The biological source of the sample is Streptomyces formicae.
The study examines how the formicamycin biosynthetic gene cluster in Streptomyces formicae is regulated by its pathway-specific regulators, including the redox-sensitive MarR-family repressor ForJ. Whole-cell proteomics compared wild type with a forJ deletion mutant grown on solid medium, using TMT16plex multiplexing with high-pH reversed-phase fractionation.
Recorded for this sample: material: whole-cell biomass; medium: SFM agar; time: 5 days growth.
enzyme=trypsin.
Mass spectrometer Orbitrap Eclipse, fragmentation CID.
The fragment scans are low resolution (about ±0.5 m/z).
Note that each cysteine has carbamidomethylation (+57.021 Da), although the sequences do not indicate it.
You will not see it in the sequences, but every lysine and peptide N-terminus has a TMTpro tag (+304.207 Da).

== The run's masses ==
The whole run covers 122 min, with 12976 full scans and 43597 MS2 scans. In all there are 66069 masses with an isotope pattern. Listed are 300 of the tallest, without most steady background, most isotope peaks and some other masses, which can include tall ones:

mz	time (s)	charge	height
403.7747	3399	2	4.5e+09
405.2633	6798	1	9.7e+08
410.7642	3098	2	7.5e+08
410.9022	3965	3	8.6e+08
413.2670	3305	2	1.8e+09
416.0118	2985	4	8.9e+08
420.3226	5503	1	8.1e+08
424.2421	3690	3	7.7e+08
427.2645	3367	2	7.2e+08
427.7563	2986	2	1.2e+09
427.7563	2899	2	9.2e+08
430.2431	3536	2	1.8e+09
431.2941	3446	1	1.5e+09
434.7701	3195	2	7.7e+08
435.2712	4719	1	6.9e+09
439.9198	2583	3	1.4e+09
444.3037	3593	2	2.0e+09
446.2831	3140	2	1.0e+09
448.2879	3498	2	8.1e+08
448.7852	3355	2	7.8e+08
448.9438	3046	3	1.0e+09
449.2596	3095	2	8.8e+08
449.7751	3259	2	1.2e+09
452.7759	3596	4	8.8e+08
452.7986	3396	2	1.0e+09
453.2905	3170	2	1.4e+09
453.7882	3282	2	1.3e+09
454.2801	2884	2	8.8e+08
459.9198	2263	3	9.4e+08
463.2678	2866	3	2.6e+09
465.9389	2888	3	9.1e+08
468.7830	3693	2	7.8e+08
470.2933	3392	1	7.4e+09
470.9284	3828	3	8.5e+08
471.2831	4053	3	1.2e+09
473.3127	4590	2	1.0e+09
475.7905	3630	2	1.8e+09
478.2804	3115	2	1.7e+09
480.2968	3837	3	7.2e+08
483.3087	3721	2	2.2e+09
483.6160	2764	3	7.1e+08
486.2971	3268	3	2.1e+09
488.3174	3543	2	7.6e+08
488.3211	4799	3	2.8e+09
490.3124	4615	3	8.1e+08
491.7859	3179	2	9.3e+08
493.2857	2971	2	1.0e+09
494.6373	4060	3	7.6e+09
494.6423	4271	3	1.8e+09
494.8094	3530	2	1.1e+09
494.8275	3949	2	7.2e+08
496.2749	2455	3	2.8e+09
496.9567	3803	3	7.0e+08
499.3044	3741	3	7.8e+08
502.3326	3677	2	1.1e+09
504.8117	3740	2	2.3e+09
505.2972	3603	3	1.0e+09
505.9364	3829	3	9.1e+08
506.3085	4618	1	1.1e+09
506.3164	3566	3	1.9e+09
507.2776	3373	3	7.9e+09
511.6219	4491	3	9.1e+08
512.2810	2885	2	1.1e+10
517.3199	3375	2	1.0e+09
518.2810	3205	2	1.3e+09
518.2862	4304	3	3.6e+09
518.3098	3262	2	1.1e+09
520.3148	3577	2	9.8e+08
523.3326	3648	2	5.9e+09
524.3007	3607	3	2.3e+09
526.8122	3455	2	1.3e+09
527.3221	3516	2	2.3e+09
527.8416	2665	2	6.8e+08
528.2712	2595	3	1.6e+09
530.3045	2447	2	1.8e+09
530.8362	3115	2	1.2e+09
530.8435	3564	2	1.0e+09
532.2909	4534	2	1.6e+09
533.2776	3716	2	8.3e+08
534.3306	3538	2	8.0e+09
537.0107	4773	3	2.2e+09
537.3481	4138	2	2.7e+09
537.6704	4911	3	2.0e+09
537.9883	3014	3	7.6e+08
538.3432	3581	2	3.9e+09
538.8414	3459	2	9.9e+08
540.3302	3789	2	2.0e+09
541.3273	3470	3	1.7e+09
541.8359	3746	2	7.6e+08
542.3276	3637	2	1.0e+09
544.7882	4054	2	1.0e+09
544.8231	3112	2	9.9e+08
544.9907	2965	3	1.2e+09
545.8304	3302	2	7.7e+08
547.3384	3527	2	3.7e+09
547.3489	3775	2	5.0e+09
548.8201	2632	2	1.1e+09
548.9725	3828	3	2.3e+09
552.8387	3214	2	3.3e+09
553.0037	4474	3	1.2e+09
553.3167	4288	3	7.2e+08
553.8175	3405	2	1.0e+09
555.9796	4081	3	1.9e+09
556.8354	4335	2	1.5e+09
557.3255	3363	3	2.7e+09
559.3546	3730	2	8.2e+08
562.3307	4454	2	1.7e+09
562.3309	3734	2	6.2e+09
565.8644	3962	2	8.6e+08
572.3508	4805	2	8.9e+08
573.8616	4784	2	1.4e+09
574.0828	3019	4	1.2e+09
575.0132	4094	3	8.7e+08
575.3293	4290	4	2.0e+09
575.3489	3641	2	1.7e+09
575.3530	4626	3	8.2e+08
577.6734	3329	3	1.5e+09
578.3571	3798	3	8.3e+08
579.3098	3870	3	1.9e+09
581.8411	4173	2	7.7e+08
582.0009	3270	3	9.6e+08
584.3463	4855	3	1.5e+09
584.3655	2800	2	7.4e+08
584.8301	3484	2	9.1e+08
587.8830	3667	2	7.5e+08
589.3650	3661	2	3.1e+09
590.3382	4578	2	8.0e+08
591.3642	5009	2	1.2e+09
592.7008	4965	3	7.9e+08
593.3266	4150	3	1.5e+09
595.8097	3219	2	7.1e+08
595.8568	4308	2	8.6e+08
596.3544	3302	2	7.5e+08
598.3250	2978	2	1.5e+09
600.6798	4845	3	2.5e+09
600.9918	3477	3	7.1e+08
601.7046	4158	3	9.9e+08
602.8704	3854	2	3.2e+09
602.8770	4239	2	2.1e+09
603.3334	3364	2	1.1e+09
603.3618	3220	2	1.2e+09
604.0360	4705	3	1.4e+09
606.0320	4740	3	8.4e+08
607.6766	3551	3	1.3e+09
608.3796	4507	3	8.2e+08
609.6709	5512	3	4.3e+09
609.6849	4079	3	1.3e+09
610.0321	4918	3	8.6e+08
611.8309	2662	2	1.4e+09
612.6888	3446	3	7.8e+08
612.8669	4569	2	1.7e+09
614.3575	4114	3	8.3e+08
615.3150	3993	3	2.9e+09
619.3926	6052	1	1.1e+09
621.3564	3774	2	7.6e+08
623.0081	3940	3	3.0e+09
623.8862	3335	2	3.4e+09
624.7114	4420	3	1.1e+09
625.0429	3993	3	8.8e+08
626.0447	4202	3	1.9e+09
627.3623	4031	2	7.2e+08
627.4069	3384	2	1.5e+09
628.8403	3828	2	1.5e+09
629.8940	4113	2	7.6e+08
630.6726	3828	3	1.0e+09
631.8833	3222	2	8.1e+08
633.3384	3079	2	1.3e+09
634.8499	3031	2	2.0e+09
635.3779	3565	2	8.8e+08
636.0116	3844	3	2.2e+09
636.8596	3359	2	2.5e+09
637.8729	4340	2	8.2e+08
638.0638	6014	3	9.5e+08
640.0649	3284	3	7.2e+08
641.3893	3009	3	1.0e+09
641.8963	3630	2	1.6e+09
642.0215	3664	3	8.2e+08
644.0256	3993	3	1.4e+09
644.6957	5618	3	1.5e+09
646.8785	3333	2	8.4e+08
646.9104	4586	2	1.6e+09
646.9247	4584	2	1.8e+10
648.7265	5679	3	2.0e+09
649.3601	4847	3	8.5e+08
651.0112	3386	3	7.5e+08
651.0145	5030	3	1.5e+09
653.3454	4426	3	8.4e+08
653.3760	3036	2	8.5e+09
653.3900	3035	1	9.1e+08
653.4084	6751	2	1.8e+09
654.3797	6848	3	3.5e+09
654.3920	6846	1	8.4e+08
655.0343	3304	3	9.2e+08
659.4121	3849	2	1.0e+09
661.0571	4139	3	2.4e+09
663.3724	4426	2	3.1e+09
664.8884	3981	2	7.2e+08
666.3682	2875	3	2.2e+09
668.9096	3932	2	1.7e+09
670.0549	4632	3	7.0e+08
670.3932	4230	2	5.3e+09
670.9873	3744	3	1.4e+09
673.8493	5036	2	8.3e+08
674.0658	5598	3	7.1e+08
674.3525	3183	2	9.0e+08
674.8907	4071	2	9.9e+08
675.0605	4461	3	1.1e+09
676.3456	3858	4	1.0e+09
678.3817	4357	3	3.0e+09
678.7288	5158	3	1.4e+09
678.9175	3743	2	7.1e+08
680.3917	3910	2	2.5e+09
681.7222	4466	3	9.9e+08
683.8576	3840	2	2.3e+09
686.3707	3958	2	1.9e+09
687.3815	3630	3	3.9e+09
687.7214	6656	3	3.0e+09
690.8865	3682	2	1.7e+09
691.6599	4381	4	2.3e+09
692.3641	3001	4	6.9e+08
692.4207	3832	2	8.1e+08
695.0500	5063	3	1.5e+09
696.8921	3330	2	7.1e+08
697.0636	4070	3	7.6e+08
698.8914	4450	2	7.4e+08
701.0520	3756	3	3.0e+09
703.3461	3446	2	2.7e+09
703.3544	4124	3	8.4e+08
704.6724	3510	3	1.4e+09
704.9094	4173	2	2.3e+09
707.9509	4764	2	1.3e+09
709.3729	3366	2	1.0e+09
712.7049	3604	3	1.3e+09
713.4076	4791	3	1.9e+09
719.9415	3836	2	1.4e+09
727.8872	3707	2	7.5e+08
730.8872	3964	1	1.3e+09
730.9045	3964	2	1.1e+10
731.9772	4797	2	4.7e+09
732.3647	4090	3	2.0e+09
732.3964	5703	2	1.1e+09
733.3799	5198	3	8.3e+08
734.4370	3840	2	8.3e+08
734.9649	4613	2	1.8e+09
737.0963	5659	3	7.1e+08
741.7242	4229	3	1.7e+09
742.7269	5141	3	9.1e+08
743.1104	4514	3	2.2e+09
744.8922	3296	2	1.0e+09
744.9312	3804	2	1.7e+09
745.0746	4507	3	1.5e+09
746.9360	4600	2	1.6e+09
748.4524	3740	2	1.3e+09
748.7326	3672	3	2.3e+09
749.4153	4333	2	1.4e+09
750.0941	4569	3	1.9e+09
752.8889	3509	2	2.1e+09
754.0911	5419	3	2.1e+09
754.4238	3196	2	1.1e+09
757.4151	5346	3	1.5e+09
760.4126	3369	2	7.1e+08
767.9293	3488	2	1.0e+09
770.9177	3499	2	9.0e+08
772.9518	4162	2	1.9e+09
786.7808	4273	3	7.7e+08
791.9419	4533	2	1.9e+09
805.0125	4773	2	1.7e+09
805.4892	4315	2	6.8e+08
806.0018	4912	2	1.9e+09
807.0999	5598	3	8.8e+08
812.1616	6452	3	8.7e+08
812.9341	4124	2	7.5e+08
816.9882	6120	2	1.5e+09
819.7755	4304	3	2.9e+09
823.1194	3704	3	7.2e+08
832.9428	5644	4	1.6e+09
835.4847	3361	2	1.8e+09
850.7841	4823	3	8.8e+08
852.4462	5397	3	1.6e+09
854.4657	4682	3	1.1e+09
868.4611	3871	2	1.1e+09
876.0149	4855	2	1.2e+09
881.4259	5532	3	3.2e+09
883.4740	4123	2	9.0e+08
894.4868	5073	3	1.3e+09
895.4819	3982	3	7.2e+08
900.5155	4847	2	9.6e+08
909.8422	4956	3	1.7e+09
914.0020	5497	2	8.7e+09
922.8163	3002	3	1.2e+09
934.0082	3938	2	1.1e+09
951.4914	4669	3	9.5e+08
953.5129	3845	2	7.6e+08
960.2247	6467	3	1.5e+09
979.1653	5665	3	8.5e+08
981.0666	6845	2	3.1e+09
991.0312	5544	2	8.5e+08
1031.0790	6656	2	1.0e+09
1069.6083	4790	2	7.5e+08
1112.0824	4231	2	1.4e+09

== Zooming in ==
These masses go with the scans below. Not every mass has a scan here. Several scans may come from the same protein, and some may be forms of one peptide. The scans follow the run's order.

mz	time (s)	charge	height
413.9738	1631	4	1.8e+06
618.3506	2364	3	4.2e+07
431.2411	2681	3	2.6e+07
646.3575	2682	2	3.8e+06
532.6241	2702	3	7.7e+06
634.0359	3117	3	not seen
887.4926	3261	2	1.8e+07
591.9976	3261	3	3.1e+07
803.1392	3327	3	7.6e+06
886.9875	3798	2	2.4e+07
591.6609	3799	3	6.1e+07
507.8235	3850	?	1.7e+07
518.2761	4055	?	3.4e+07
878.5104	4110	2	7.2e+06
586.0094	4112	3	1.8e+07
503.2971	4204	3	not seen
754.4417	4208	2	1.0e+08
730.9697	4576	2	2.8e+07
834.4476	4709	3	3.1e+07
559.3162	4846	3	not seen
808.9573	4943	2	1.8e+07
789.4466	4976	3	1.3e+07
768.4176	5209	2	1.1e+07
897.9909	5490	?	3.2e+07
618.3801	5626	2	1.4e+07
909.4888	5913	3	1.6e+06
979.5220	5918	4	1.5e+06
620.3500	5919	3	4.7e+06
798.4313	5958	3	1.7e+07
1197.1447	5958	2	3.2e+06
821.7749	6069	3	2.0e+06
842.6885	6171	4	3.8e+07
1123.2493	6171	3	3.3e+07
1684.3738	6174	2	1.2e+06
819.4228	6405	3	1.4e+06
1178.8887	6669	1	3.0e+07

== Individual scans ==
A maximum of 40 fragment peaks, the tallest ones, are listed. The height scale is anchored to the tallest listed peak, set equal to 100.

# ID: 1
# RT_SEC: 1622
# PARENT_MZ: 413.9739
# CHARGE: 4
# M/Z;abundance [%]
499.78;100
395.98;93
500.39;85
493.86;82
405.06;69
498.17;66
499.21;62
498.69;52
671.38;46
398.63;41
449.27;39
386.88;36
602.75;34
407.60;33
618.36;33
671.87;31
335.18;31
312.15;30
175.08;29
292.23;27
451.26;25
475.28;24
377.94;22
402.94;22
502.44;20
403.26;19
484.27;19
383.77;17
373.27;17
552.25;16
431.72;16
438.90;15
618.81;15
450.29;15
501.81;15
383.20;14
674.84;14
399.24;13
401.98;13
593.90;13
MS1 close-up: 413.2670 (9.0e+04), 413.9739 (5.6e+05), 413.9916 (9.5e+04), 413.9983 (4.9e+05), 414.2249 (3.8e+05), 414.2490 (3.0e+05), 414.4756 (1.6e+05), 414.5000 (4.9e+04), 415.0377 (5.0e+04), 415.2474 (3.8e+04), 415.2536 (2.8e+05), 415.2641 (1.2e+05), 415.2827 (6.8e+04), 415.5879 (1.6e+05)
Putative peptide: IGNRPCTTHHR
Assignment confidence: 99%
From: ThiJ/PfpI family protein (KY5_7926c, A0A291QN69)
Fragment annotation: 493.86: b10(3+), 671.38: b9(2+), 449.27: y3, 602.75: b8(2+), 618.36: y10(2+), 312.15: y2, 175.08: y1, 475.28: b2, 373.27: b4(2+), 552.25: b7(2+), 450.29: y3 isotope, 501.81: b6(2+), 593.90: b8-18(2+)

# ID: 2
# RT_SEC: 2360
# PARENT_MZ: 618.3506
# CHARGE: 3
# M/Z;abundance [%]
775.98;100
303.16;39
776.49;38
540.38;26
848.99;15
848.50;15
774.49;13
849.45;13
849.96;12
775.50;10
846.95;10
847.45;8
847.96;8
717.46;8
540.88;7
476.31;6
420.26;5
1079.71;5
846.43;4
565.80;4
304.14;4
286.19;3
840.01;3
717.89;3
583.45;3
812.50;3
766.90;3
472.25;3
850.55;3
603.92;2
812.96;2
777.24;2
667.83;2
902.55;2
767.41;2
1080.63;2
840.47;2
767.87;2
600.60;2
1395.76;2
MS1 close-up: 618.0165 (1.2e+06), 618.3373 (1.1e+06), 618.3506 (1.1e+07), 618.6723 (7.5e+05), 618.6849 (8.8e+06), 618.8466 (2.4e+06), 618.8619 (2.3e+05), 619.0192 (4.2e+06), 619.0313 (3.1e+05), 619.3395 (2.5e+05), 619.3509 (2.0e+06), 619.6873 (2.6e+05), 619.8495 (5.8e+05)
Putative peptide: DKVQPGTTDQR
Assignment confidence: 99%
From: Cytokinin riboside 5'-monophosphate phosphoribohydrolase (KY5_5246, A0A291QFL1)
Fragment annotation: 775.98: b9(2+), 303.16: y2, 540.38: b4(2+), 774.49: y7, 717.46: y10(2+), 476.31: b3(2+), 420.26: b1, 1079.71: b4, 286.19: y2-17, 840.01: b10(2+), 766.90: b9-18(2+), 667.83: b7(2+), 902.55: y8, 1080.63: b4 isotope

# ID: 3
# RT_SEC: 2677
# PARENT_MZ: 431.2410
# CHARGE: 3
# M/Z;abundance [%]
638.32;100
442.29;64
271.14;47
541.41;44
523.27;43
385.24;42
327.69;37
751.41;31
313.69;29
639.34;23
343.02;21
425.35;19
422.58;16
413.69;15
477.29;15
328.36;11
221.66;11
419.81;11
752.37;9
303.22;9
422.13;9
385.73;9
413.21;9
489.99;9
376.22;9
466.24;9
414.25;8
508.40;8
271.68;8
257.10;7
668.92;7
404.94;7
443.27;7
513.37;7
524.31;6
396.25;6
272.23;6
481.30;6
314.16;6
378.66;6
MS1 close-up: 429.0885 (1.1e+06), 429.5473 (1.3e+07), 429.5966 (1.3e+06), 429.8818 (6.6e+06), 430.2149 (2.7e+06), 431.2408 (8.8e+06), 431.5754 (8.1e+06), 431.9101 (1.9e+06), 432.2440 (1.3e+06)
Putative peptide: HVIDGYGAR
Assignment confidence: 99%
From: DNA-binding response regulator, LuxR family (KY5_4506, A0A291QDG4)
Fragment annotation: 638.32: y6, 442.29: b1, 271.14: b2(2+), 541.41: b2, 523.27: y5, 385.24: b4(2+), 327.69: b3(2+), 751.41: y7, 639.34: y6 isotope, 425.35: p-18(3+), 413.69: b5(2+), 221.66: b1(2+), 752.37: y7 isotope, 303.22: y3, 376.22: y7(2+) or b4-18(2+), 466.24: y4, 404.94: b5-18(2+), 443.27: b1 isotope, 513.37: a2, 524.31: y5 isotope

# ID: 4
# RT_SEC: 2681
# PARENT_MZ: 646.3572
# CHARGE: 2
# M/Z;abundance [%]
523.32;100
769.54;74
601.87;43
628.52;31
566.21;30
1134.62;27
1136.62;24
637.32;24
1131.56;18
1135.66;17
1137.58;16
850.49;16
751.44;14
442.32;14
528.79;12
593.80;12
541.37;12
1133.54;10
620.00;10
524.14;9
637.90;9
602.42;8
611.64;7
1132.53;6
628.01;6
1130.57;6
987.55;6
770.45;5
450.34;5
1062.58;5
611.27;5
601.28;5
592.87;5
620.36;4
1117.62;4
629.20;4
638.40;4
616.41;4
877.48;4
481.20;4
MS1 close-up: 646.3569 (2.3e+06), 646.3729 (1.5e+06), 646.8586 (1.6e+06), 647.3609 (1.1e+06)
The same neutral mass as scan 3, in a different charge state and at about the same time. Recurring here: that scan's b1, b2, y5 and y7.
Putative peptide: HVIDGYGAR
Assignment confidence: 99%
From: DNA-binding response regulator, LuxR family (KY5_4506, A0A291QDG4)
Fragment annotation: 523.32: y5, 769.54: b4, 637.32: p-18(2+), 850.49: y8, 751.44: y7, 442.32: b1, 541.37: b2, 524.14: y5 isotope, 770.45: b4 isotope, 620.36: y6-18, 1117.62: b8

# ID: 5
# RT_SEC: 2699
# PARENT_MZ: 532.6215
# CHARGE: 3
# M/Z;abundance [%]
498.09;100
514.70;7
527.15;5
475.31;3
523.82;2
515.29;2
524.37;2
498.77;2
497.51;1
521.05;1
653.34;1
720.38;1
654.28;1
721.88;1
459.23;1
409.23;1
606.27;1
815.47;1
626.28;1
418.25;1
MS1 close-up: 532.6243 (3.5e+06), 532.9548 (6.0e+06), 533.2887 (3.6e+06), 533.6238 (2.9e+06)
Putative peptide: GLPGGEQGHNLGR
Assignment confidence: 70%
From: 3-ketoacyl-CoA thiolase, Acetyl-CoA acetyltransferase (KY5_3277, A0A291Q9Z2), if the peptide is right
Fragment annotation: 475.31: b2

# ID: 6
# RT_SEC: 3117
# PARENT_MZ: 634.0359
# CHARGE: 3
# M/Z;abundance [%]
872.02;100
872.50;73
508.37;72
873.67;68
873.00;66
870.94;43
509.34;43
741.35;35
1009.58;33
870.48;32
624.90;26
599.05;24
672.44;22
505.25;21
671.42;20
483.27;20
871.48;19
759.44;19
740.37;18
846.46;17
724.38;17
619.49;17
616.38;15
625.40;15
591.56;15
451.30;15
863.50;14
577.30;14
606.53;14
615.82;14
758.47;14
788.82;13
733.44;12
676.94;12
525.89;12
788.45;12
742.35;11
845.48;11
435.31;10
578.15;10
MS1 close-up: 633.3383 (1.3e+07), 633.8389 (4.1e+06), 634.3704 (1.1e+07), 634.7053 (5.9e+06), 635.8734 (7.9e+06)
Putative peptide: KVEYHSIPYR
Assignment confidence: 40%
From: DUF1696 domain-containing protein (KY5_4183c, A0A291QBW7), if the peptide is right
Fragment annotation: 863.50: b9(2+), 733.44: b7(2+), 676.94: b6(2+), 435.31: y3

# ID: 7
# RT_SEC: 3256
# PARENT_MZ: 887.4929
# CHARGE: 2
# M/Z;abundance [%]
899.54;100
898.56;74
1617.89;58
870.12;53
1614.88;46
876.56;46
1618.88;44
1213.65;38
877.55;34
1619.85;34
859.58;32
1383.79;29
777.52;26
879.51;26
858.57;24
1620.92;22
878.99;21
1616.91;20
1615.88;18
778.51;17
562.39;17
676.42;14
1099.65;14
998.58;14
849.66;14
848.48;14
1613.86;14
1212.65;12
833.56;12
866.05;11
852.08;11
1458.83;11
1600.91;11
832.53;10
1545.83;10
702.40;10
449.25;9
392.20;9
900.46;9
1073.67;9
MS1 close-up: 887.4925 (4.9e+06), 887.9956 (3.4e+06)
Putative peptide: SGINTVPVGQAEAAR
Assignment confidence: 99%
From: Amino acid ABC transporter permease (J4032_09025, A0ABY3WJZ4)
Fragment annotation: 898.56: y9, 876.56: b6, 859.58: b6-17, 777.52: b5, 858.57: b6-18, 562.39: b3, 676.42: b4, 848.48: a6, 1212.65: y12, 702.40: y7, 449.25: b2, 392.20: b1

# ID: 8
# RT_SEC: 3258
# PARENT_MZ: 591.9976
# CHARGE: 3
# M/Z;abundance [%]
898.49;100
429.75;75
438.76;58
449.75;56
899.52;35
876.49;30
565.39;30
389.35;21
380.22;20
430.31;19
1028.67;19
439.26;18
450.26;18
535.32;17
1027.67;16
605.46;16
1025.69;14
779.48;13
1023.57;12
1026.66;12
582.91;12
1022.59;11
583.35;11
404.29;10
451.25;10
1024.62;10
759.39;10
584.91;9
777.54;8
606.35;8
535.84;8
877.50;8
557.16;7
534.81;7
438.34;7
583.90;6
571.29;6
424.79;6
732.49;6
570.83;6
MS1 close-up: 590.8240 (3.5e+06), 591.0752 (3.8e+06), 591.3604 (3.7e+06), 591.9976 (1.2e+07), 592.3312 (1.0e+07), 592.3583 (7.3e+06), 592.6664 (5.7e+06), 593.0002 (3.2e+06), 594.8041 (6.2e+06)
The same neutral mass as scan 7, at another charge and at about the same time. Shared peaks include scan 7's b5, b6 and y9.
Putative peptide: SGINTVPVGQAEAAR
Assignment confidence: 90%
From: Amino acid ABC transporter permease (J4032_09025, A0ABY3WJZ4)
Fragment annotation: 898.49: y9, 438.76: b6(2+), 449.75: y9(2+), 899.52: y9 isotope, 876.49: b6, 565.39: b9(2+), 759.39: b5-18, 777.54: b5, 877.50: b6 isotope

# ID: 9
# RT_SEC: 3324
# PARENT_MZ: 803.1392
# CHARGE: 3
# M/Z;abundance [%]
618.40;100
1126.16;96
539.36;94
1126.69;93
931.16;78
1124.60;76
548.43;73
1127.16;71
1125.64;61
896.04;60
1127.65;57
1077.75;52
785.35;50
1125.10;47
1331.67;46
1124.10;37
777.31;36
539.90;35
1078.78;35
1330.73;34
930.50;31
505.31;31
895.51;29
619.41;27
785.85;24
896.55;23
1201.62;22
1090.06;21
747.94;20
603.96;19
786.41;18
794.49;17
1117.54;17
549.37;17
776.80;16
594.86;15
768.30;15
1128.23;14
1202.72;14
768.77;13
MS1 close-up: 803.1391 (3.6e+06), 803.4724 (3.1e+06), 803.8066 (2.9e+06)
Putative peptide: AEIPAQSAEEPKPK
Assignment confidence: 99%
From: RNA helicase (KY5_5274c, A0A291QFB0)
Fragment annotation: 618.40: b3, 539.36: y4(2+), 548.43: y2, 1077.75: y4, 1078.78: y4 isotope, 1330.73: b10, 930.50: b12(2+), 505.31: b2, 895.51: y11(2+), 619.41: b3 isotope, 1201.62: b9, 747.94: y8(2+), 603.96: y5(2+), 549.37: y2 isotope, 1202.72: b9 isotope

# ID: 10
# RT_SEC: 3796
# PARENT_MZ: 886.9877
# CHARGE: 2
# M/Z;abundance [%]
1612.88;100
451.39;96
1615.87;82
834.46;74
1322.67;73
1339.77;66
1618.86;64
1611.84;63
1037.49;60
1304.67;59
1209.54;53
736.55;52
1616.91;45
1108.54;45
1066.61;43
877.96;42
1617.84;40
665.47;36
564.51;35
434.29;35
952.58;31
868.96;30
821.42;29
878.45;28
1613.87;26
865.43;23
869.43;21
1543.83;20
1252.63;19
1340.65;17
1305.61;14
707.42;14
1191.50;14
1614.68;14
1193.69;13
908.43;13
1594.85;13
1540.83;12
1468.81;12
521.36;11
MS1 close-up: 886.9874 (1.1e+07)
Putative peptide: ESWNSEATIK
Assignment confidence: 99%
From: chitinase (KY5_1172, A0A291Q350)
Fragment annotation: 451.39: y1, 1322.67: b9, 1339.77: y9, 1037.49: b6, 1304.67: b9-18, 1209.54: b8, 736.55: y4, 1108.54: b7, 1066.61: y7, 877.96: p-18(2+), 665.47: y3, 564.51: y2, 434.29: b1, 952.58: y6, 821.42: b4, 865.43: y5, 1252.63: y8, 1340.65: y9 isotope, 707.42: b3, 1191.50: b8-18, 908.43: b5, 521.36: b2

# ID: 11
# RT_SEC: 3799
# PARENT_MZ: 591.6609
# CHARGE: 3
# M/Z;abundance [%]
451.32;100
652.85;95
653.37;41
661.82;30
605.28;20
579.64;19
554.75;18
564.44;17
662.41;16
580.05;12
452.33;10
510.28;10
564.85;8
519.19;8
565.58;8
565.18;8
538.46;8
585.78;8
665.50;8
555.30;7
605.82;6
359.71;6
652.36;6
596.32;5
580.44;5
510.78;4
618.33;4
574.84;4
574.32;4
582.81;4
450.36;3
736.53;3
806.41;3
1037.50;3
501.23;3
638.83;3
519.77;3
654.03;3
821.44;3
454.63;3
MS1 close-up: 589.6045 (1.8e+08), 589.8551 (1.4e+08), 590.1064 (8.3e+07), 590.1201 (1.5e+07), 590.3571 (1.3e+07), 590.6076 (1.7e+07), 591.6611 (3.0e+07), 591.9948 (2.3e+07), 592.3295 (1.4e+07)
Same neutral mass as scan 10, at another charge and at about the same time. Recurring here: scan 10's b4, b6, y1, y2, y3 and y4.
Putative peptide: ESWNSEATIK
Assignment confidence: 99%
From: chitinase (KY5_1172, A0A291Q350)
Fragment annotation: 451.32: y1, 652.85: b9-18(2+), 661.82: b9(2+), 605.28: b8(2+), 554.75: b7(2+), 564.44: y2, 452.33: y1 isotope, 510.28: b6-18(2+), 519.19: b6(2+), 665.50: y3, 736.53: y4, 1037.50: b6, 821.44: b4

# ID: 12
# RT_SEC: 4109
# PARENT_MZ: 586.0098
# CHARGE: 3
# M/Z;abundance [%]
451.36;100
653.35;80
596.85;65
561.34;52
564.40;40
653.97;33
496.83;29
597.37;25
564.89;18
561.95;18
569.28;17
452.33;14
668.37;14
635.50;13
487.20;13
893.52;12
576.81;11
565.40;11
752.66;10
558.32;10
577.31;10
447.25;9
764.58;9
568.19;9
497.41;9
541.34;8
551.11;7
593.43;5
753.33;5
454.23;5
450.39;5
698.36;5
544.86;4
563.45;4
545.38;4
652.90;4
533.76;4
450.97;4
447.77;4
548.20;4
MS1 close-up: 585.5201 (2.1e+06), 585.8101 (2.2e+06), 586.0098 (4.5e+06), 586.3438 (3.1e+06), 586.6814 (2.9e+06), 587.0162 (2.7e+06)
Putative peptide: AYEPQVEALK
Assignment confidence: 99%
From: RNA helicase (KY5_5274c, A0A291QFB0)
Fragment annotation: 451.36: y1, 653.35: b9(2+), 596.85: b8(2+), 561.34: b7(2+), 564.40: y2, 452.33: y1 isotope, 668.37: b3, 635.50: y3, 893.52: b5, 447.25: b5(2+), 764.58: y4, 544.86: y7(2+)

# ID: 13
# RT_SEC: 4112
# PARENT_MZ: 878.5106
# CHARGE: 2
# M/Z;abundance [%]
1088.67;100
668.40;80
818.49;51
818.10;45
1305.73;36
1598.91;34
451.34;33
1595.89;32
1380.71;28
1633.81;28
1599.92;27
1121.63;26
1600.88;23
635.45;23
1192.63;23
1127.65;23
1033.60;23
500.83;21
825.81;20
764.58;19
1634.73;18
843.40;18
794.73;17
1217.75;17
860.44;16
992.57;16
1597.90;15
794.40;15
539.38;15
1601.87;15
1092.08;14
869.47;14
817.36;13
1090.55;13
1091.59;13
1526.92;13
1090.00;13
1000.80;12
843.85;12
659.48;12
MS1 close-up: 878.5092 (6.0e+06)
Same neutral mass as scan 12, in a different charge state and at about the same time. The peaks in common include that scan's b3, y1, y3 and y4.
Putative peptide: AYEPQVEALK
Assignment confidence: 99%
From: RNA helicase (KY5_5274c, A0A291QFB0)
Fragment annotation: 1088.67: y7, 668.40: b3, 1305.73: b9, 451.34: y1, 1380.71: y9, 1121.63: b7, 635.45: y3, 1192.63: b8, 764.58: y4, 1217.75: y8, 992.57: b6, 539.38: b2, 869.47: p-18(2+)

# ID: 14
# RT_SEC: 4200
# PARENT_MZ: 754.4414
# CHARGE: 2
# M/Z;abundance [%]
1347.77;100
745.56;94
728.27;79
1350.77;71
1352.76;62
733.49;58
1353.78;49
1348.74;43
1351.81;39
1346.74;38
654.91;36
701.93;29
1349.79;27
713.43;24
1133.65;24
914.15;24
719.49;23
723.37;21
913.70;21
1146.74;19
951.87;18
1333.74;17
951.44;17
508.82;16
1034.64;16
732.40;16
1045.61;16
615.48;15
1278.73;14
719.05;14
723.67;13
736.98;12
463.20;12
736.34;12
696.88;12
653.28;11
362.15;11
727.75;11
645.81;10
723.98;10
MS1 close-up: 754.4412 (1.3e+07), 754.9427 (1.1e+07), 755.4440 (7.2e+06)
Putative peptide: GTSGNLSLVLSR
Assignment confidence: 90%
From: Multifunctional fusion protein (mtnB, A0A291Q4R2)
Fragment annotation: 745.56: p-18(2+), 1133.65: b9, 1146.74: y11, 1333.74: b11, 1034.64: b8, 1045.61: y10, 463.20: b2, 362.15: b1

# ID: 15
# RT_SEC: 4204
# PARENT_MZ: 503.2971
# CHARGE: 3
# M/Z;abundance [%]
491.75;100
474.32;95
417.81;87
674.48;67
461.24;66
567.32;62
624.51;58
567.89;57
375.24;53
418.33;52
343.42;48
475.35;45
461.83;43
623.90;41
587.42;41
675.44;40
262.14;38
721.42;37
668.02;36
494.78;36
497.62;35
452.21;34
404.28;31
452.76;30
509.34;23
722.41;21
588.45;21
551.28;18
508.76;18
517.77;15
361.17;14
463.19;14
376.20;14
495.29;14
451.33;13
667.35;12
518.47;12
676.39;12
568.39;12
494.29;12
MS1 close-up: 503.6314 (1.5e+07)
Putative peptide: GTSGNLSLVLSR
Assignment confidence: 99%
From: Multifunctional fusion protein (mtnB, A0A291Q4R2)
Fragment annotation: 474.32: y4, 417.81: b6(2+), 674.48: y6, 461.24: b7(2+), 567.32: b9(2+), 375.24: y3, 623.90: b10(2+), 587.42: y5, 262.14: y2, 721.42: b5, 497.62: p-18(3+), 722.41: b5 isotope, 588.45: y5 isotope, 508.76: b8-18(2+), 517.77: b8(2+), 361.17: b5(2+), 463.19: b2, 376.20: y3 isotope, 451.33: y8(2+), 667.35: b11(2+)

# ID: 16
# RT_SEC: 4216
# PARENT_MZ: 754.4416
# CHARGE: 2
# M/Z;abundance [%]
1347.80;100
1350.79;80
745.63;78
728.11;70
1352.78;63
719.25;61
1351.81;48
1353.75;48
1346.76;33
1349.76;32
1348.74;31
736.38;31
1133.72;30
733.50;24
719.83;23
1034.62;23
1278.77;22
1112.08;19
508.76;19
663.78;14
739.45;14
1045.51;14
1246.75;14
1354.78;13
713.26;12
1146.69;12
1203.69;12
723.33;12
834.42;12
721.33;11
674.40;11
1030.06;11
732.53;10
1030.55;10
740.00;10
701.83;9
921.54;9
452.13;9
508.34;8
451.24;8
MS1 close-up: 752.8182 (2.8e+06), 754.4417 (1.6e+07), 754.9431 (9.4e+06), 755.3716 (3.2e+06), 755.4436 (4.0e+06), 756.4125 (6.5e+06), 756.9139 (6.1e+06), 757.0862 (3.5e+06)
The same precursor as scan 14 and at about the same time. The peaks in common include scan 14's b8, b9, y10 and y11.
Putative peptide: GTSGNLSLVLSR
Assignment confidence: 99%
From: Multifunctional fusion protein (mtnB, A0A291Q4R2)
Fragment annotation: 745.63: p-18(2+), 1133.72: b9, 1034.62: b8, 1045.51: y10, 1246.75: b10, 1146.69: y11, 834.42: b6, 721.33: b5, 674.40: y6, 921.54: b7, 451.24: y8(2+)

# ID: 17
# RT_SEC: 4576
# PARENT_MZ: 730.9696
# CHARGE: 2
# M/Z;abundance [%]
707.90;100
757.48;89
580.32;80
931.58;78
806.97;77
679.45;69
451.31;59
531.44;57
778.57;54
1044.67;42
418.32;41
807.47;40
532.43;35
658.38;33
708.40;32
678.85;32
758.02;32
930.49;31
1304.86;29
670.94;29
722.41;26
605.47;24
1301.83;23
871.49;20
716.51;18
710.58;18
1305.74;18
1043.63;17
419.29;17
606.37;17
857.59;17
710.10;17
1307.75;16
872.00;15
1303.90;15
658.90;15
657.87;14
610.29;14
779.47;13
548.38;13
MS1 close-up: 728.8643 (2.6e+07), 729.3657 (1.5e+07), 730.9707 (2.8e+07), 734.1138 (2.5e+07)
Putative peptide: ILPEVGPK
Assignment confidence: 99%
From: NADH dehydrogenase (KY5_3288c, A0A291Q9V5)
Fragment annotation: 757.48: b4, 451.31: y1, 531.44: b2, 418.32: b1, 930.49: y6, 605.47: y3, 1043.63: y7, 610.29: b3-18, 548.38: y2

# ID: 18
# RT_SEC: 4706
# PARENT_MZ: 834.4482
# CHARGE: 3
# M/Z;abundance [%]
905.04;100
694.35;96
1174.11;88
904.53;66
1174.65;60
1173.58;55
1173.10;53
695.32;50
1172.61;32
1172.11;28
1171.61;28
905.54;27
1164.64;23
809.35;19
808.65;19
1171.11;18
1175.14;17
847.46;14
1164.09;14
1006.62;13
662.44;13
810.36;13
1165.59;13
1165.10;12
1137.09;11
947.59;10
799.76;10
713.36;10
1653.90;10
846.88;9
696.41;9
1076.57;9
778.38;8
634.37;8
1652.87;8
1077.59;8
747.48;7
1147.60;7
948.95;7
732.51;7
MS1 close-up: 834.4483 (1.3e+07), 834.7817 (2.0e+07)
Putative peptide: SQNLAEEAIKN(+0.98)GFWER
Assignment confidence: 99%
From: 3-ketoacyl-CoA thiolase, Acetyl-CoA acetyltransferase (KY5_3277, A0A291Q9Z2)
Fragment annotation: 694.35: y5, 904.53: b11(2+), 695.32: y5 isotope, 809.35: y6, 847.46: b10(2+), 1164.09: b15(2+), 1006.62: b13(2+), 810.36: y6 isotope, 947.59: b6, 713.36: y9(2+), 1076.57: b7, 778.38: y10(2+), 634.37: b3, 747.48: b4, 1147.60: b8

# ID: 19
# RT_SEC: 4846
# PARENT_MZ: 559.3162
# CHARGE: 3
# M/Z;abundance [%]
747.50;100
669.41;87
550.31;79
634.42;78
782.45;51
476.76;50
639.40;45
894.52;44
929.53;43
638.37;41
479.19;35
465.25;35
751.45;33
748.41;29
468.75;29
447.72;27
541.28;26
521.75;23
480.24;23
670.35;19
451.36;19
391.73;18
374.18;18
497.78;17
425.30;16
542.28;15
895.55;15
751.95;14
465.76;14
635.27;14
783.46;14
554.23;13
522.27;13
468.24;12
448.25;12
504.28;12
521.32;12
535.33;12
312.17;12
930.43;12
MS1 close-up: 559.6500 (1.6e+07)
Putative peptide: ETVLFLDEIHR
Assignment confidence: 99%
From: Replication-associated recombination protein A (KY5_1289c, A0A291Q480)
Fragment annotation: 747.50: b4, 669.41: y5, 634.42: b3, 782.45: y6, 894.52: b5, 929.53: y7, 465.25: y7(2+), 751.45: b10(2+), 748.41: b4 isotope, 447.72: b5(2+), 521.75: y8(2+), 670.35: y5 isotope, 391.73: y6(2+), 425.30: y3, 895.55: b5 isotope, 635.27: b3 isotope, 783.46: y6 isotope, 554.23: y4, 504.28: b6(2+), 535.33: b2, 312.17: y2, 930.43: y7 isotope

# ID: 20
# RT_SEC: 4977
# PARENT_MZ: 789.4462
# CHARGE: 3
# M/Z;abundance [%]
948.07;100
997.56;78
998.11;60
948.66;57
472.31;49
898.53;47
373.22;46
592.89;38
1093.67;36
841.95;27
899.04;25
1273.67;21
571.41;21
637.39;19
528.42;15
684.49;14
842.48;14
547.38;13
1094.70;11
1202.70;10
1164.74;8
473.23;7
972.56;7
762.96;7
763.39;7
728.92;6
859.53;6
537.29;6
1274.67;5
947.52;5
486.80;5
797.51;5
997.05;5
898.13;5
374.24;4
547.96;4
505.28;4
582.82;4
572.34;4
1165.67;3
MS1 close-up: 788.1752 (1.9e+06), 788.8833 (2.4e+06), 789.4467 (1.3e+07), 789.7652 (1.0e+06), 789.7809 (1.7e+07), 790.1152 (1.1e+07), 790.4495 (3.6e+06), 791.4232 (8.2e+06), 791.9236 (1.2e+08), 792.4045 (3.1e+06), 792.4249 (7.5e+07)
Putative peptide: AEPEQLTEAPQALIVVPTR
Assignment confidence: 99%
From: RNA helicase (KY5_5274c, A0A291QFB0)
Fragment annotation: 948.07: b15(2+), 997.56: b16(2+), 472.31: y4, 898.53: b14(2+), 373.22: y3, 1093.67: y10, 841.95: b13(2+), 1273.67: b9, 571.41: y5, 637.39: b9(2+), 684.49: y6, 547.38: y10(2+), 1094.70: y10 isotope, 1202.70: b8, 1164.74: y11, 473.23: y4 isotope, 972.56: b6, 859.53: b5, 537.29: b7(2+), 1274.67: b9 isotope, 486.80: b6(2+), 797.51: y7, 374.24: y3 isotope, 505.28: b2, 582.82: y11(2+), 572.34: y5 isotope, 1165.67: y11 isotope

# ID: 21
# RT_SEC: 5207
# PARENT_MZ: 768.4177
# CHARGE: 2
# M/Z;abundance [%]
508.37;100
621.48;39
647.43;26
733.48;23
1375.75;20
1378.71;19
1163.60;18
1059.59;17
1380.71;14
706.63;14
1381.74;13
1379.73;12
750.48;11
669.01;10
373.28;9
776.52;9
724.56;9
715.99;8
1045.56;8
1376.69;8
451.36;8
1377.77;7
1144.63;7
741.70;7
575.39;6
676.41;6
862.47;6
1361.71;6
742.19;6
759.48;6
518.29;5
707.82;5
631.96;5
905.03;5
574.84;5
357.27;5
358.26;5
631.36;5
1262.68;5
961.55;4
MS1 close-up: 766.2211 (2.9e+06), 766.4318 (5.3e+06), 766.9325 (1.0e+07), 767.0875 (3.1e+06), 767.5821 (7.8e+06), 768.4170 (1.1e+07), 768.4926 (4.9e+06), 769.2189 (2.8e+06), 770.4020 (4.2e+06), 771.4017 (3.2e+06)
Putative peptide: SVGQWWDVVR
Assignment confidence: 90%
From: Tetratricopeptide repeat family (KY5_6582, A0A291QIG9)
Fragment annotation: 1163.60: b7, 373.28: y3, 1045.56: y8, 1144.63: y9, 676.41: b4, 862.47: b5, 1361.71: b9, 759.48: p-18(2+), 1262.68: b8

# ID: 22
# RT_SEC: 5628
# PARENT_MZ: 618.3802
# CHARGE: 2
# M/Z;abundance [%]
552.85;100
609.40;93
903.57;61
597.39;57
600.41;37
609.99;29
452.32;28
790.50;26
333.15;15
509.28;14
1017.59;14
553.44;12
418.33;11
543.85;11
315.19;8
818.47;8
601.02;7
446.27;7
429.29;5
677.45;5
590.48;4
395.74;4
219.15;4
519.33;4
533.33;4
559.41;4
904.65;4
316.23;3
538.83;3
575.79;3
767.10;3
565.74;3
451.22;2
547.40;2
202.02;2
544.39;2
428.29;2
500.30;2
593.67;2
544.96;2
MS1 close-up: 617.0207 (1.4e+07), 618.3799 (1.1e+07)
Putative peptide: ITGTLINSL
Assignment confidence: 99%
From: 3-ketoacyl-CoA thiolase, Acetyl-CoA acetyltransferase (KY5_3277, A0A291Q9Z2)
Fragment annotation: 609.40: p-18(2+), 903.57: b6, 790.50: b5, 333.15: y3, 1017.59: b7, 418.33: b1, 315.19: y3-18, 818.47: y8, 446.27: y4, 429.29: y4-17, 677.45: b4, 219.15: y2, 519.33: b2, 559.41: y5, 904.65: b6 isotope, 428.29: y4-18

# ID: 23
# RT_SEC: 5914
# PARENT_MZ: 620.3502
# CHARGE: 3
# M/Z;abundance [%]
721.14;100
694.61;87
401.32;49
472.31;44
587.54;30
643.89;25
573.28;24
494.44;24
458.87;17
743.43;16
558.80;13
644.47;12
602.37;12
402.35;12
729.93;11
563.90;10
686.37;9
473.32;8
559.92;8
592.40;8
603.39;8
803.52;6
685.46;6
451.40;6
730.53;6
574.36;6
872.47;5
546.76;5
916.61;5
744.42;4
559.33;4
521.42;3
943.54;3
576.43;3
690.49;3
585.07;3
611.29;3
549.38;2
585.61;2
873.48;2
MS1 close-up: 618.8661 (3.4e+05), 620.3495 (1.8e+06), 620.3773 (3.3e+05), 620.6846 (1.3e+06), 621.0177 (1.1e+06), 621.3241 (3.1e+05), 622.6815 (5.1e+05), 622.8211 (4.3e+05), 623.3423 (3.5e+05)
Putative peptide: GWAALLAEGITAPER
Assignment confidence: 99%
From: Lipase/acylhydrolase, putative (KY5_1152c, A0A291Q330)
Fragment annotation: 721.14: b12-18(2+), 694.61: b11(2+), 401.32: y3, 472.31: y4, 587.54: b9(2+), 643.89: b10(2+), 573.28: y5, 494.44: b7(2+), 458.87: b6(2+), 743.43: y7, 558.80: b8(2+), 602.37: b3-17, 402.35: y3 isotope, 729.93: b12(2+), 686.37: y6, 473.32: y4 isotope, 803.52: b5, 685.46: b11-18(2+), 574.36: y5 isotope, 872.47: y8, 916.61: b6, 744.42: y7 isotope, 943.54: y9, 690.49: b4, 873.48: y8 isotope

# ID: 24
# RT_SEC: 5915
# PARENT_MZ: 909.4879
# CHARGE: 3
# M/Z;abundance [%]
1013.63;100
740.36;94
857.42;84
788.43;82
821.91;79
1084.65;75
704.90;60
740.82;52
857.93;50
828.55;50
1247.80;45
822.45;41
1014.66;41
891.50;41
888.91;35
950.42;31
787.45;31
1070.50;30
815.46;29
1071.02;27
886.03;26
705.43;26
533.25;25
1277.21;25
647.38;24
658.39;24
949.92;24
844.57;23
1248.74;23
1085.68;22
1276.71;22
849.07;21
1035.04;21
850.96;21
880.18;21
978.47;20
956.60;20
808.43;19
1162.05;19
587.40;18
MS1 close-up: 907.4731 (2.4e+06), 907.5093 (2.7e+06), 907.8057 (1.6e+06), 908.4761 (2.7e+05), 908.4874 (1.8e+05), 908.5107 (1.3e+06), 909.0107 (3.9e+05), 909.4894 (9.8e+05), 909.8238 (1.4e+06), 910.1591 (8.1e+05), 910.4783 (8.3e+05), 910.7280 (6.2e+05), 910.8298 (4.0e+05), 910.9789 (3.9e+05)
Putative peptide: VFFHTEIDDAYAGQGLASILVR
Assignment confidence: 99%
From: N-acetyltransferase domain-containing protein (KY5_0042c, A0A291Q0C0)
Fragment annotation: 1013.63: y10, 740.36: b10(2+), 857.42: b12(2+), 821.91: b11(2+), 1084.65: y11, 704.90: b9(2+), 828.55: y8, 1247.80: y12, 1014.66: y10 isotope, 950.42: b14(2+), 1070.50: b17(2+), 886.03: b13(2+), 533.25: b6(2+) or b2-18, 647.38: b8(2+), 658.39: y6, 1248.74: y12 isotope, 1085.68: y11 isotope, 1276.71: b21(2+), 1035.04: b16(2+), 978.47: b15(2+), 956.60: y9, 587.40: y5

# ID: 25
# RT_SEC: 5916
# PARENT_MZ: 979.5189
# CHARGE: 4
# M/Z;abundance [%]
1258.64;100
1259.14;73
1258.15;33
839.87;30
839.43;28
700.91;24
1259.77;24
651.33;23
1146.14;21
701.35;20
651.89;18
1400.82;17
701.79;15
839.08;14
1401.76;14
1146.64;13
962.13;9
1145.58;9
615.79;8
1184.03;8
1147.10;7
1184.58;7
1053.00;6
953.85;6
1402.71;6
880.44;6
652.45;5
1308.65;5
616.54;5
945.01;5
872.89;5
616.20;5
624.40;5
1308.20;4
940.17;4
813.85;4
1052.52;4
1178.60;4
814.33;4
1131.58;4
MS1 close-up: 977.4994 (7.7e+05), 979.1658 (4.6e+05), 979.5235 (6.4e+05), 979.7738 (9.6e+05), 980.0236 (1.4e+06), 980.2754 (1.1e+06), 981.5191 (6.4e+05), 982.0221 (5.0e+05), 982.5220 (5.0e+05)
Putative peptide: FTASFGTDVAVPGAWDPSAADVIVVPGGGFRDK
Assignment confidence: 60%
From: ThiJ/PfpI family protein (KY5_7926c, A0A291QN69), if the peptide is right
Fragment annotation: 1258.64: y22(2+), 839.43: y22(3+), 700.91: b11(2+), 651.33: b10(2+), 1400.82: b11, 1401.76: b11 isotope, 1145.58: y19(2+), 1184.58: b21(2+), 624.40: b3, 1052.52: y18(2+), 1131.58: b8

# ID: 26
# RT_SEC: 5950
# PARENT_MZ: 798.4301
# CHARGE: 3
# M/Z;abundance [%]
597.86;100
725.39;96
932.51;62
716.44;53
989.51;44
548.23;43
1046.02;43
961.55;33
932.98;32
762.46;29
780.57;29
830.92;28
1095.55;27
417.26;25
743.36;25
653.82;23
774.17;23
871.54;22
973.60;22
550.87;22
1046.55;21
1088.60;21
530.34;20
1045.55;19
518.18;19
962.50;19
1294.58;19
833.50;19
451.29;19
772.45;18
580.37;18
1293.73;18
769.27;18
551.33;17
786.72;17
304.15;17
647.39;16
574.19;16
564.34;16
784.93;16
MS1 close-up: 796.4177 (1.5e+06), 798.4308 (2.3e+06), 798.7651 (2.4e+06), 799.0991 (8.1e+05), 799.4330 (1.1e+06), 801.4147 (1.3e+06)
Putative peptide: LVCAGGVSSGIDGSLWLLER
Assignment confidence: 90%
From: ThiJ/PfpI family protein (KY5_7926c, A0A291QN69)
Fragment annotation: 932.51: b16(2+), 716.44: y5, 989.51: b17(2+), 1046.02: b18(2+), 961.55: b7, 417.26: y3, 653.82: b11(2+), 774.17: b14-18(2+), 973.60: y8, 1088.60: y9, 530.34: y4, 962.50: b7 isotope, 304.15: y2

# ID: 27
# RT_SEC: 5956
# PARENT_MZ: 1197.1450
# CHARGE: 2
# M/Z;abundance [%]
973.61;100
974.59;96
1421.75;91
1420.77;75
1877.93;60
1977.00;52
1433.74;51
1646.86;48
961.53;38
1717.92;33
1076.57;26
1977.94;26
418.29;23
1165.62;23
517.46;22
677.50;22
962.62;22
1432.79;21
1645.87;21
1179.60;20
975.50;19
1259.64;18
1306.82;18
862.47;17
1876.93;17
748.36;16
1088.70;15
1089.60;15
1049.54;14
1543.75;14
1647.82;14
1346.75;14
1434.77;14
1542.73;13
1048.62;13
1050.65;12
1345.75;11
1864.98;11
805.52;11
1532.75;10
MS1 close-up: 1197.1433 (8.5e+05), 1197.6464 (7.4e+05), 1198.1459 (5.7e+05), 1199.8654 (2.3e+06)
The same neutral mass as scan 26, in a different charge state and at about the same time. Shared peaks include scan 26's b7, y8 and y9.
Putative peptide: LVCAGGVSSGIDGSLWLLER
Assignment confidence: 99%
From: ThiJ/PfpI family protein (KY5_7926c, A0A291QN69)
Fragment annotation: 973.61: y8, 1420.77: b12, 1977.00: b17, 961.53: b7, 1977.94: b17 isotope, 418.29: b1, 517.46: b2, 677.50: b3, 962.62: b7 isotope, 1432.79: y13, 1645.87: y16, 862.47: b6, 1876.93: y18, 748.36: b4, 1088.70: y9, 1048.62: b8, 1345.75: y12, 805.52: b5

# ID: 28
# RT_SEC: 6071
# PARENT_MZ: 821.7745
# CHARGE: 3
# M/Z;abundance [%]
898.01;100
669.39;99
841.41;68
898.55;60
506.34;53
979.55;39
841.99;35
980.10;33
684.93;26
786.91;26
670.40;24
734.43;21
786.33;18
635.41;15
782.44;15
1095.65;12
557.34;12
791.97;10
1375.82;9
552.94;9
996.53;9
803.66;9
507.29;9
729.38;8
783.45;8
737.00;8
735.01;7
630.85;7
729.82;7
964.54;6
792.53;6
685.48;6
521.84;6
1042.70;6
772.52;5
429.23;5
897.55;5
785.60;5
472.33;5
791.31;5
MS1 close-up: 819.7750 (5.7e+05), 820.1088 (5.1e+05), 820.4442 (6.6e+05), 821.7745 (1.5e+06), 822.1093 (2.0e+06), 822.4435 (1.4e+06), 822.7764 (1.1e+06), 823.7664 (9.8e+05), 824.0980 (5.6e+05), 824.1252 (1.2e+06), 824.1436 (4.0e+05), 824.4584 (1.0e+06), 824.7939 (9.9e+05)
Putative peptide: IEGTTSATGFVVDVLYPYAR
Assignment confidence: 90%
From: Multifunctional fusion protein (mtnB, A0A291Q4R2)
Fragment annotation: 898.01: b15(2+), 669.39: y5, 841.41: b14(2+), 506.34: y4, 979.55: b16(2+), 684.93: b11(2+), 670.40: y5 isotope, 734.43: b12(2+), 786.33: y14(2+), 635.41: b10(2+), 782.44: y6, 1095.65: y9, 791.97: b13(2+), 996.53: y8, 507.29: y4 isotope, 783.45: y6 isotope, 964.54: b7

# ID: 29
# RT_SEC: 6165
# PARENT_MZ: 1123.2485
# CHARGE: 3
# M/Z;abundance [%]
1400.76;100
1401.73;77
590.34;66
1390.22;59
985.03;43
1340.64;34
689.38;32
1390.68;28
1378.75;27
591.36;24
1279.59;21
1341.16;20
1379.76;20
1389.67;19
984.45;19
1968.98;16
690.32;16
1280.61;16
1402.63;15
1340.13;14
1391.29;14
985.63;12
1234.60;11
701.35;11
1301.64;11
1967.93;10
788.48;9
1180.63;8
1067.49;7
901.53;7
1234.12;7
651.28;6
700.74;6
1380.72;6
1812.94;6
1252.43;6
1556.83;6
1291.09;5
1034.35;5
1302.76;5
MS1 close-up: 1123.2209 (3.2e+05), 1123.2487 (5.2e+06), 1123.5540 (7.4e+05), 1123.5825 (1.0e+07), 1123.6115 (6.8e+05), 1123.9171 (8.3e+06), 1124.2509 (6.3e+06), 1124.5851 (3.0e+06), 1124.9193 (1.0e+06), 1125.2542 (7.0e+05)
Putative peptide: FTASFGTDVAVPGAWDPSAADVIVVPGGGFR
Assignment confidence: 60%
From: ThiJ/PfpI family protein (KY5_7926c, A0A291QN69), if the peptide is right
Fragment annotation: 1400.76: b11, 1401.73: b11 isotope, 590.34: y6, 1390.22: b25(2+), 1340.64: b24(2+), 689.38: y7, 591.36: y6 isotope, 984.45: y20(2+), 690.32: y7 isotope, 1234.60: b22(2+), 1301.64: b10, 1967.93: y20, 788.48: y8, 901.53: y9, 651.28: b10(2+), 1556.83: y16, 1291.09: b23(2+), 1034.35: y21(2+), 1302.76: b10 isotope

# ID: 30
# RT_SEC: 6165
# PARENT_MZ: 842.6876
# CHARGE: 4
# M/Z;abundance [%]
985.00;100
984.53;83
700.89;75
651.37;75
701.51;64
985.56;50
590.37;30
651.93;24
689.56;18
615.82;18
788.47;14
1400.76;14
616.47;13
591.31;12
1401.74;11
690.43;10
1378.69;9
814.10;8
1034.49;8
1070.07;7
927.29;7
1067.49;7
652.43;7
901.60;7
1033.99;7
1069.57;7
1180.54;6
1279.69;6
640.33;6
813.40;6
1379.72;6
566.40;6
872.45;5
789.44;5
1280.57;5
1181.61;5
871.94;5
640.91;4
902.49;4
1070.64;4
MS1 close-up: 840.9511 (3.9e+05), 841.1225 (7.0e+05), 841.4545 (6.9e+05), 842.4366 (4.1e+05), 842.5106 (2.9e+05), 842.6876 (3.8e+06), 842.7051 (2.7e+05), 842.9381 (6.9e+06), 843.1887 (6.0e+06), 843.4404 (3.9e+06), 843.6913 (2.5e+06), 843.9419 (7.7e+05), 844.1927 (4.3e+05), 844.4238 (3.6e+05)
Putative peptide: FTASFGTDVAVPGAWDPSAADVIVVPGGGFR
Assignment confidence: 90%
From: ThiJ/PfpI family protein (KY5_7926c, A0A291QN69)
Fragment annotation: 985.00: y20(2+), 700.89: b11(2+), 651.37: b10(2+), 590.37: y6, 689.56: y7, 615.82: b9(2+), 788.47: y8, 1400.76: b11, 591.31: y6 isotope, 1401.74: b11 isotope, 690.43: y7 isotope, 901.60: y9, 1033.99: y21(2+), 1069.57: y22(2+), 789.44: y8 isotope, 871.94: y17(2+), 902.49: y9 isotope

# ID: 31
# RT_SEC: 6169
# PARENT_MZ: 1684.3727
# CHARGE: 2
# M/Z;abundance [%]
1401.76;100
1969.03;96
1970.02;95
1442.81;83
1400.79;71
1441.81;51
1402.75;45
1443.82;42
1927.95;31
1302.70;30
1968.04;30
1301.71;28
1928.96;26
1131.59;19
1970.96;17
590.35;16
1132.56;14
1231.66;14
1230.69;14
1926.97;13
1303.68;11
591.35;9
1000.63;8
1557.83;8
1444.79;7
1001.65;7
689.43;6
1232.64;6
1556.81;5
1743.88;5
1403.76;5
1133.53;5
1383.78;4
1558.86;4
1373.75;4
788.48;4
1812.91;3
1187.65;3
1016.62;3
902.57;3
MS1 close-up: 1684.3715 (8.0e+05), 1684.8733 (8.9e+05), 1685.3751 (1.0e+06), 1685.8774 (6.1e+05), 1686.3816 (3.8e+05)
Same neutral mass as scan 30, in a different charge state and at about the same time. Shared peaks include that scan's b11, y6, y7 and y8.
Putative peptide: FTASFGTDVAVPGAWDPSAADVIVVPGGGFR
Assignment confidence: 90%
From: ThiJ/PfpI family protein (KY5_7926c, A0A291QN69)
Fragment annotation: 1400.79: b11, 1441.81: y15, 1968.04: y20, 1301.71: b10, 1131.59: b8, 590.35: y6, 1132.56: b8 isotope, 1230.69: b9, 1926.97: b16, 1000.63: y10, 689.43: y7, 1556.81: y16, 1383.78: b11-17, 788.48: y8, 1016.62: b7

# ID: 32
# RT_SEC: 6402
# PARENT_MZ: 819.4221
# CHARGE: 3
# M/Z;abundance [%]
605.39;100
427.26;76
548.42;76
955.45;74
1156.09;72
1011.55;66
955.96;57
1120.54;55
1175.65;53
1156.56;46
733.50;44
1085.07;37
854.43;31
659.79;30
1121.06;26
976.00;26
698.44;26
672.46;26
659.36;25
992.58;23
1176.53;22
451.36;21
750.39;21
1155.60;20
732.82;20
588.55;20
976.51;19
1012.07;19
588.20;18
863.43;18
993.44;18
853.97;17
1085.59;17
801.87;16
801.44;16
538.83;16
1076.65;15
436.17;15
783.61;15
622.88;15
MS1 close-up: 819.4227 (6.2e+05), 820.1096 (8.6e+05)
Putative peptide: AGLTVDDIDLFEINEAFAAQ
Assignment confidence: 90%
From: 3-ketoacyl-CoA thiolase, Acetyl-CoA acetyltransferase (KY5_3277, A0A291Q9Z2)
Fragment annotation: 1120.54: b18(2+), 854.43: b13(2+), 659.79: b10(2+), 976.00: b15(2+), 992.58: y9, 750.39: y7, 1155.60: b19(2+), 732.82: b11(2+), 976.51: b7, 863.43: y8, 993.44: y9 isotope, 436.17: y4

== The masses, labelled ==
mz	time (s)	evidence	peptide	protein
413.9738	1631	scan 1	IGNRPCTTHHR	ThiJ/PfpI family protein (A0A291QN69)
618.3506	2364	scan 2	DKVQPGTTDQR	Cytokinin riboside 5'-monophosphate phosphoribohydrolase (A0A291QFL1)
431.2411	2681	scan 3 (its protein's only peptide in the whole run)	HVIDGYGAR	DNA-binding response regulator, LuxR family (A0A291QDG4) (rests on one peptide)
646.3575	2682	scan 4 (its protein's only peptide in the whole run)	HVIDGYGAR	DNA-binding response regulator, LuxR family (A0A291QDG4) (rests on one peptide)
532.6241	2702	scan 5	GLPGGEQGHNLGR (uncertain)	3-ketoacyl-CoA thiolase, Acetyl-CoA acetyltransferase (A0A291Q9Z2), if the peptide is right
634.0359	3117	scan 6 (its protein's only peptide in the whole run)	KVEYHSIPYR (only a guess)	DUF1696 domain-containing protein (A0A291QBW7), if the peptide is right (rests on one peptide)
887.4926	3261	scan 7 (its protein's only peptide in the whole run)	SGINTVPVGQAEAAR	Amino acid ABC transporter permease (A0ABY3WJZ4) (rests on one peptide)
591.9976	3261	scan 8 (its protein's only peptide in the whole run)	SGINTVPVGQAEAAR	Amino acid ABC transporter permease (A0ABY3WJZ4) (rests on one peptide)
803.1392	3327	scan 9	AEIPAQSAEEPKPK	RNA helicase (A0A291QFB0)
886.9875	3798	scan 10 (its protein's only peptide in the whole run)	ESWNSEATIK	chitinase (A0A291Q350) (rests on one peptide)
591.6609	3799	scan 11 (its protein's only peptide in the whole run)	ESWNSEATIK	chitinase (A0A291Q350) (rests on one peptide)
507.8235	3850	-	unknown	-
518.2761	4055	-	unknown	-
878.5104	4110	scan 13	AYEPQVEALK	RNA helicase (A0A291QFB0)
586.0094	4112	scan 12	AYEPQVEALK	RNA helicase (A0A291QFB0)
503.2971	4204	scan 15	GTSGNLSLVLSR	mtnB
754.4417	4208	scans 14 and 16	GTSGNLSLVLSR	mtnB
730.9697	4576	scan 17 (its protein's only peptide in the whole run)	ILPEVGPK	NADH dehydrogenase (A0A291Q9V5) (rests on one peptide)
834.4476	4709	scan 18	SQNLAEEAIKN(+0.98)GFWER	3-ketoacyl-CoA thiolase, Acetyl-CoA acetyltransferase (A0A291Q9Z2)
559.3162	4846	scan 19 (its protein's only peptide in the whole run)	ETVLFLDEIHR	Replication-associated recombination protein A (A0A291Q480) (rests on one peptide)
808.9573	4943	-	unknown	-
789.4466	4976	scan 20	AEPEQLTEAPQALIVVPTR	RNA helicase (A0A291QFB0)
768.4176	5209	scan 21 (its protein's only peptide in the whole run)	SVGQWWDVVR	Tetratricopeptide repeat family (A0A291QIG9) (rests on one peptide)
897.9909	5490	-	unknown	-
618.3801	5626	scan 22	ITGTLINSL	3-ketoacyl-CoA thiolase, Acetyl-CoA acetyltransferase (A0A291Q9Z2)
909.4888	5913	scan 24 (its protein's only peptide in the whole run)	VFFHTEIDDAYAGQGLASILVR	N-acetyltransferase domain-containing protein (A0A291Q0C0) (rests on one peptide)
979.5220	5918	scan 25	FTASFGTDVAVPGAWDPSAADVIVVPGGGFRDK (uncertain)	ThiJ/PfpI family protein (A0A291QN69), if the peptide is right
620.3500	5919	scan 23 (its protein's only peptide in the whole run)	GWAALLAEGITAPER	Lipase/acylhydrolase, putative (A0A291Q330) (rests on one peptide)
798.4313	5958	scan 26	LVCAGGVSSGIDGSLWLLER	ThiJ/PfpI family protein (A0A291QN69)
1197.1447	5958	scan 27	LVCAGGVSSGIDGSLWLLER	ThiJ/PfpI family protein (A0A291QN69)
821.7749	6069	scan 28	IEGTTSATGFVVDVLYPYAR	mtnB
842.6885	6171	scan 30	FTASFGTDVAVPGAWDPSAADVIVVPGGGFR	ThiJ/PfpI family protein (A0A291QN69)
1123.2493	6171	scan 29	FTASFGTDVAVPGAWDPSAADVIVVPGGGFR (uncertain)	ThiJ/PfpI family protein (A0A291QN69), if the peptide is right
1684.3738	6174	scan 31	FTASFGTDVAVPGAWDPSAADVIVVPGGGFR	ThiJ/PfpI family protein (A0A291QN69)
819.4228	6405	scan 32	AGLTVDDIDLFEINEAFAAQ	3-ketoacyl-CoA thiolase, Acetyl-CoA acetyltransferase (A0A291Q9Z2)
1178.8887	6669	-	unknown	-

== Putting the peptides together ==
- Scans 1, 26, 27, 30 and 31: 3 peptides of ThiJ/PfpI family protein (KY5_7926c, A0A291QN69). These scans cover residues 79-109, 155-165 and 188-207 of its 235 residues. Scans 25 and 29 may belong here too.
- Scans 9, 12, 13 and 20: 3 peptides of RNA helicase (KY5_5274c, A0A291QFB0). These scans cover residues 45-63, 92-101 and 695-708 of its 747 residues.
- Scans 14, 15, 16 and 28: 2 peptides of Multifunctional fusion protein (mtnB, A0A291Q4R2). These scans cover residues 20-39 and 278-289 of its 448 residues.
- Scans 18, 22 and 32: 3 peptides of 3-ketoacyl-CoA thiolase, Acetyl-CoA acetyltransferase (KY5_3277, A0A291Q9Z2). These scans cover residues 197-212, 315-334 and 369-377 of its 405 residues. Scan 5 may belong here too.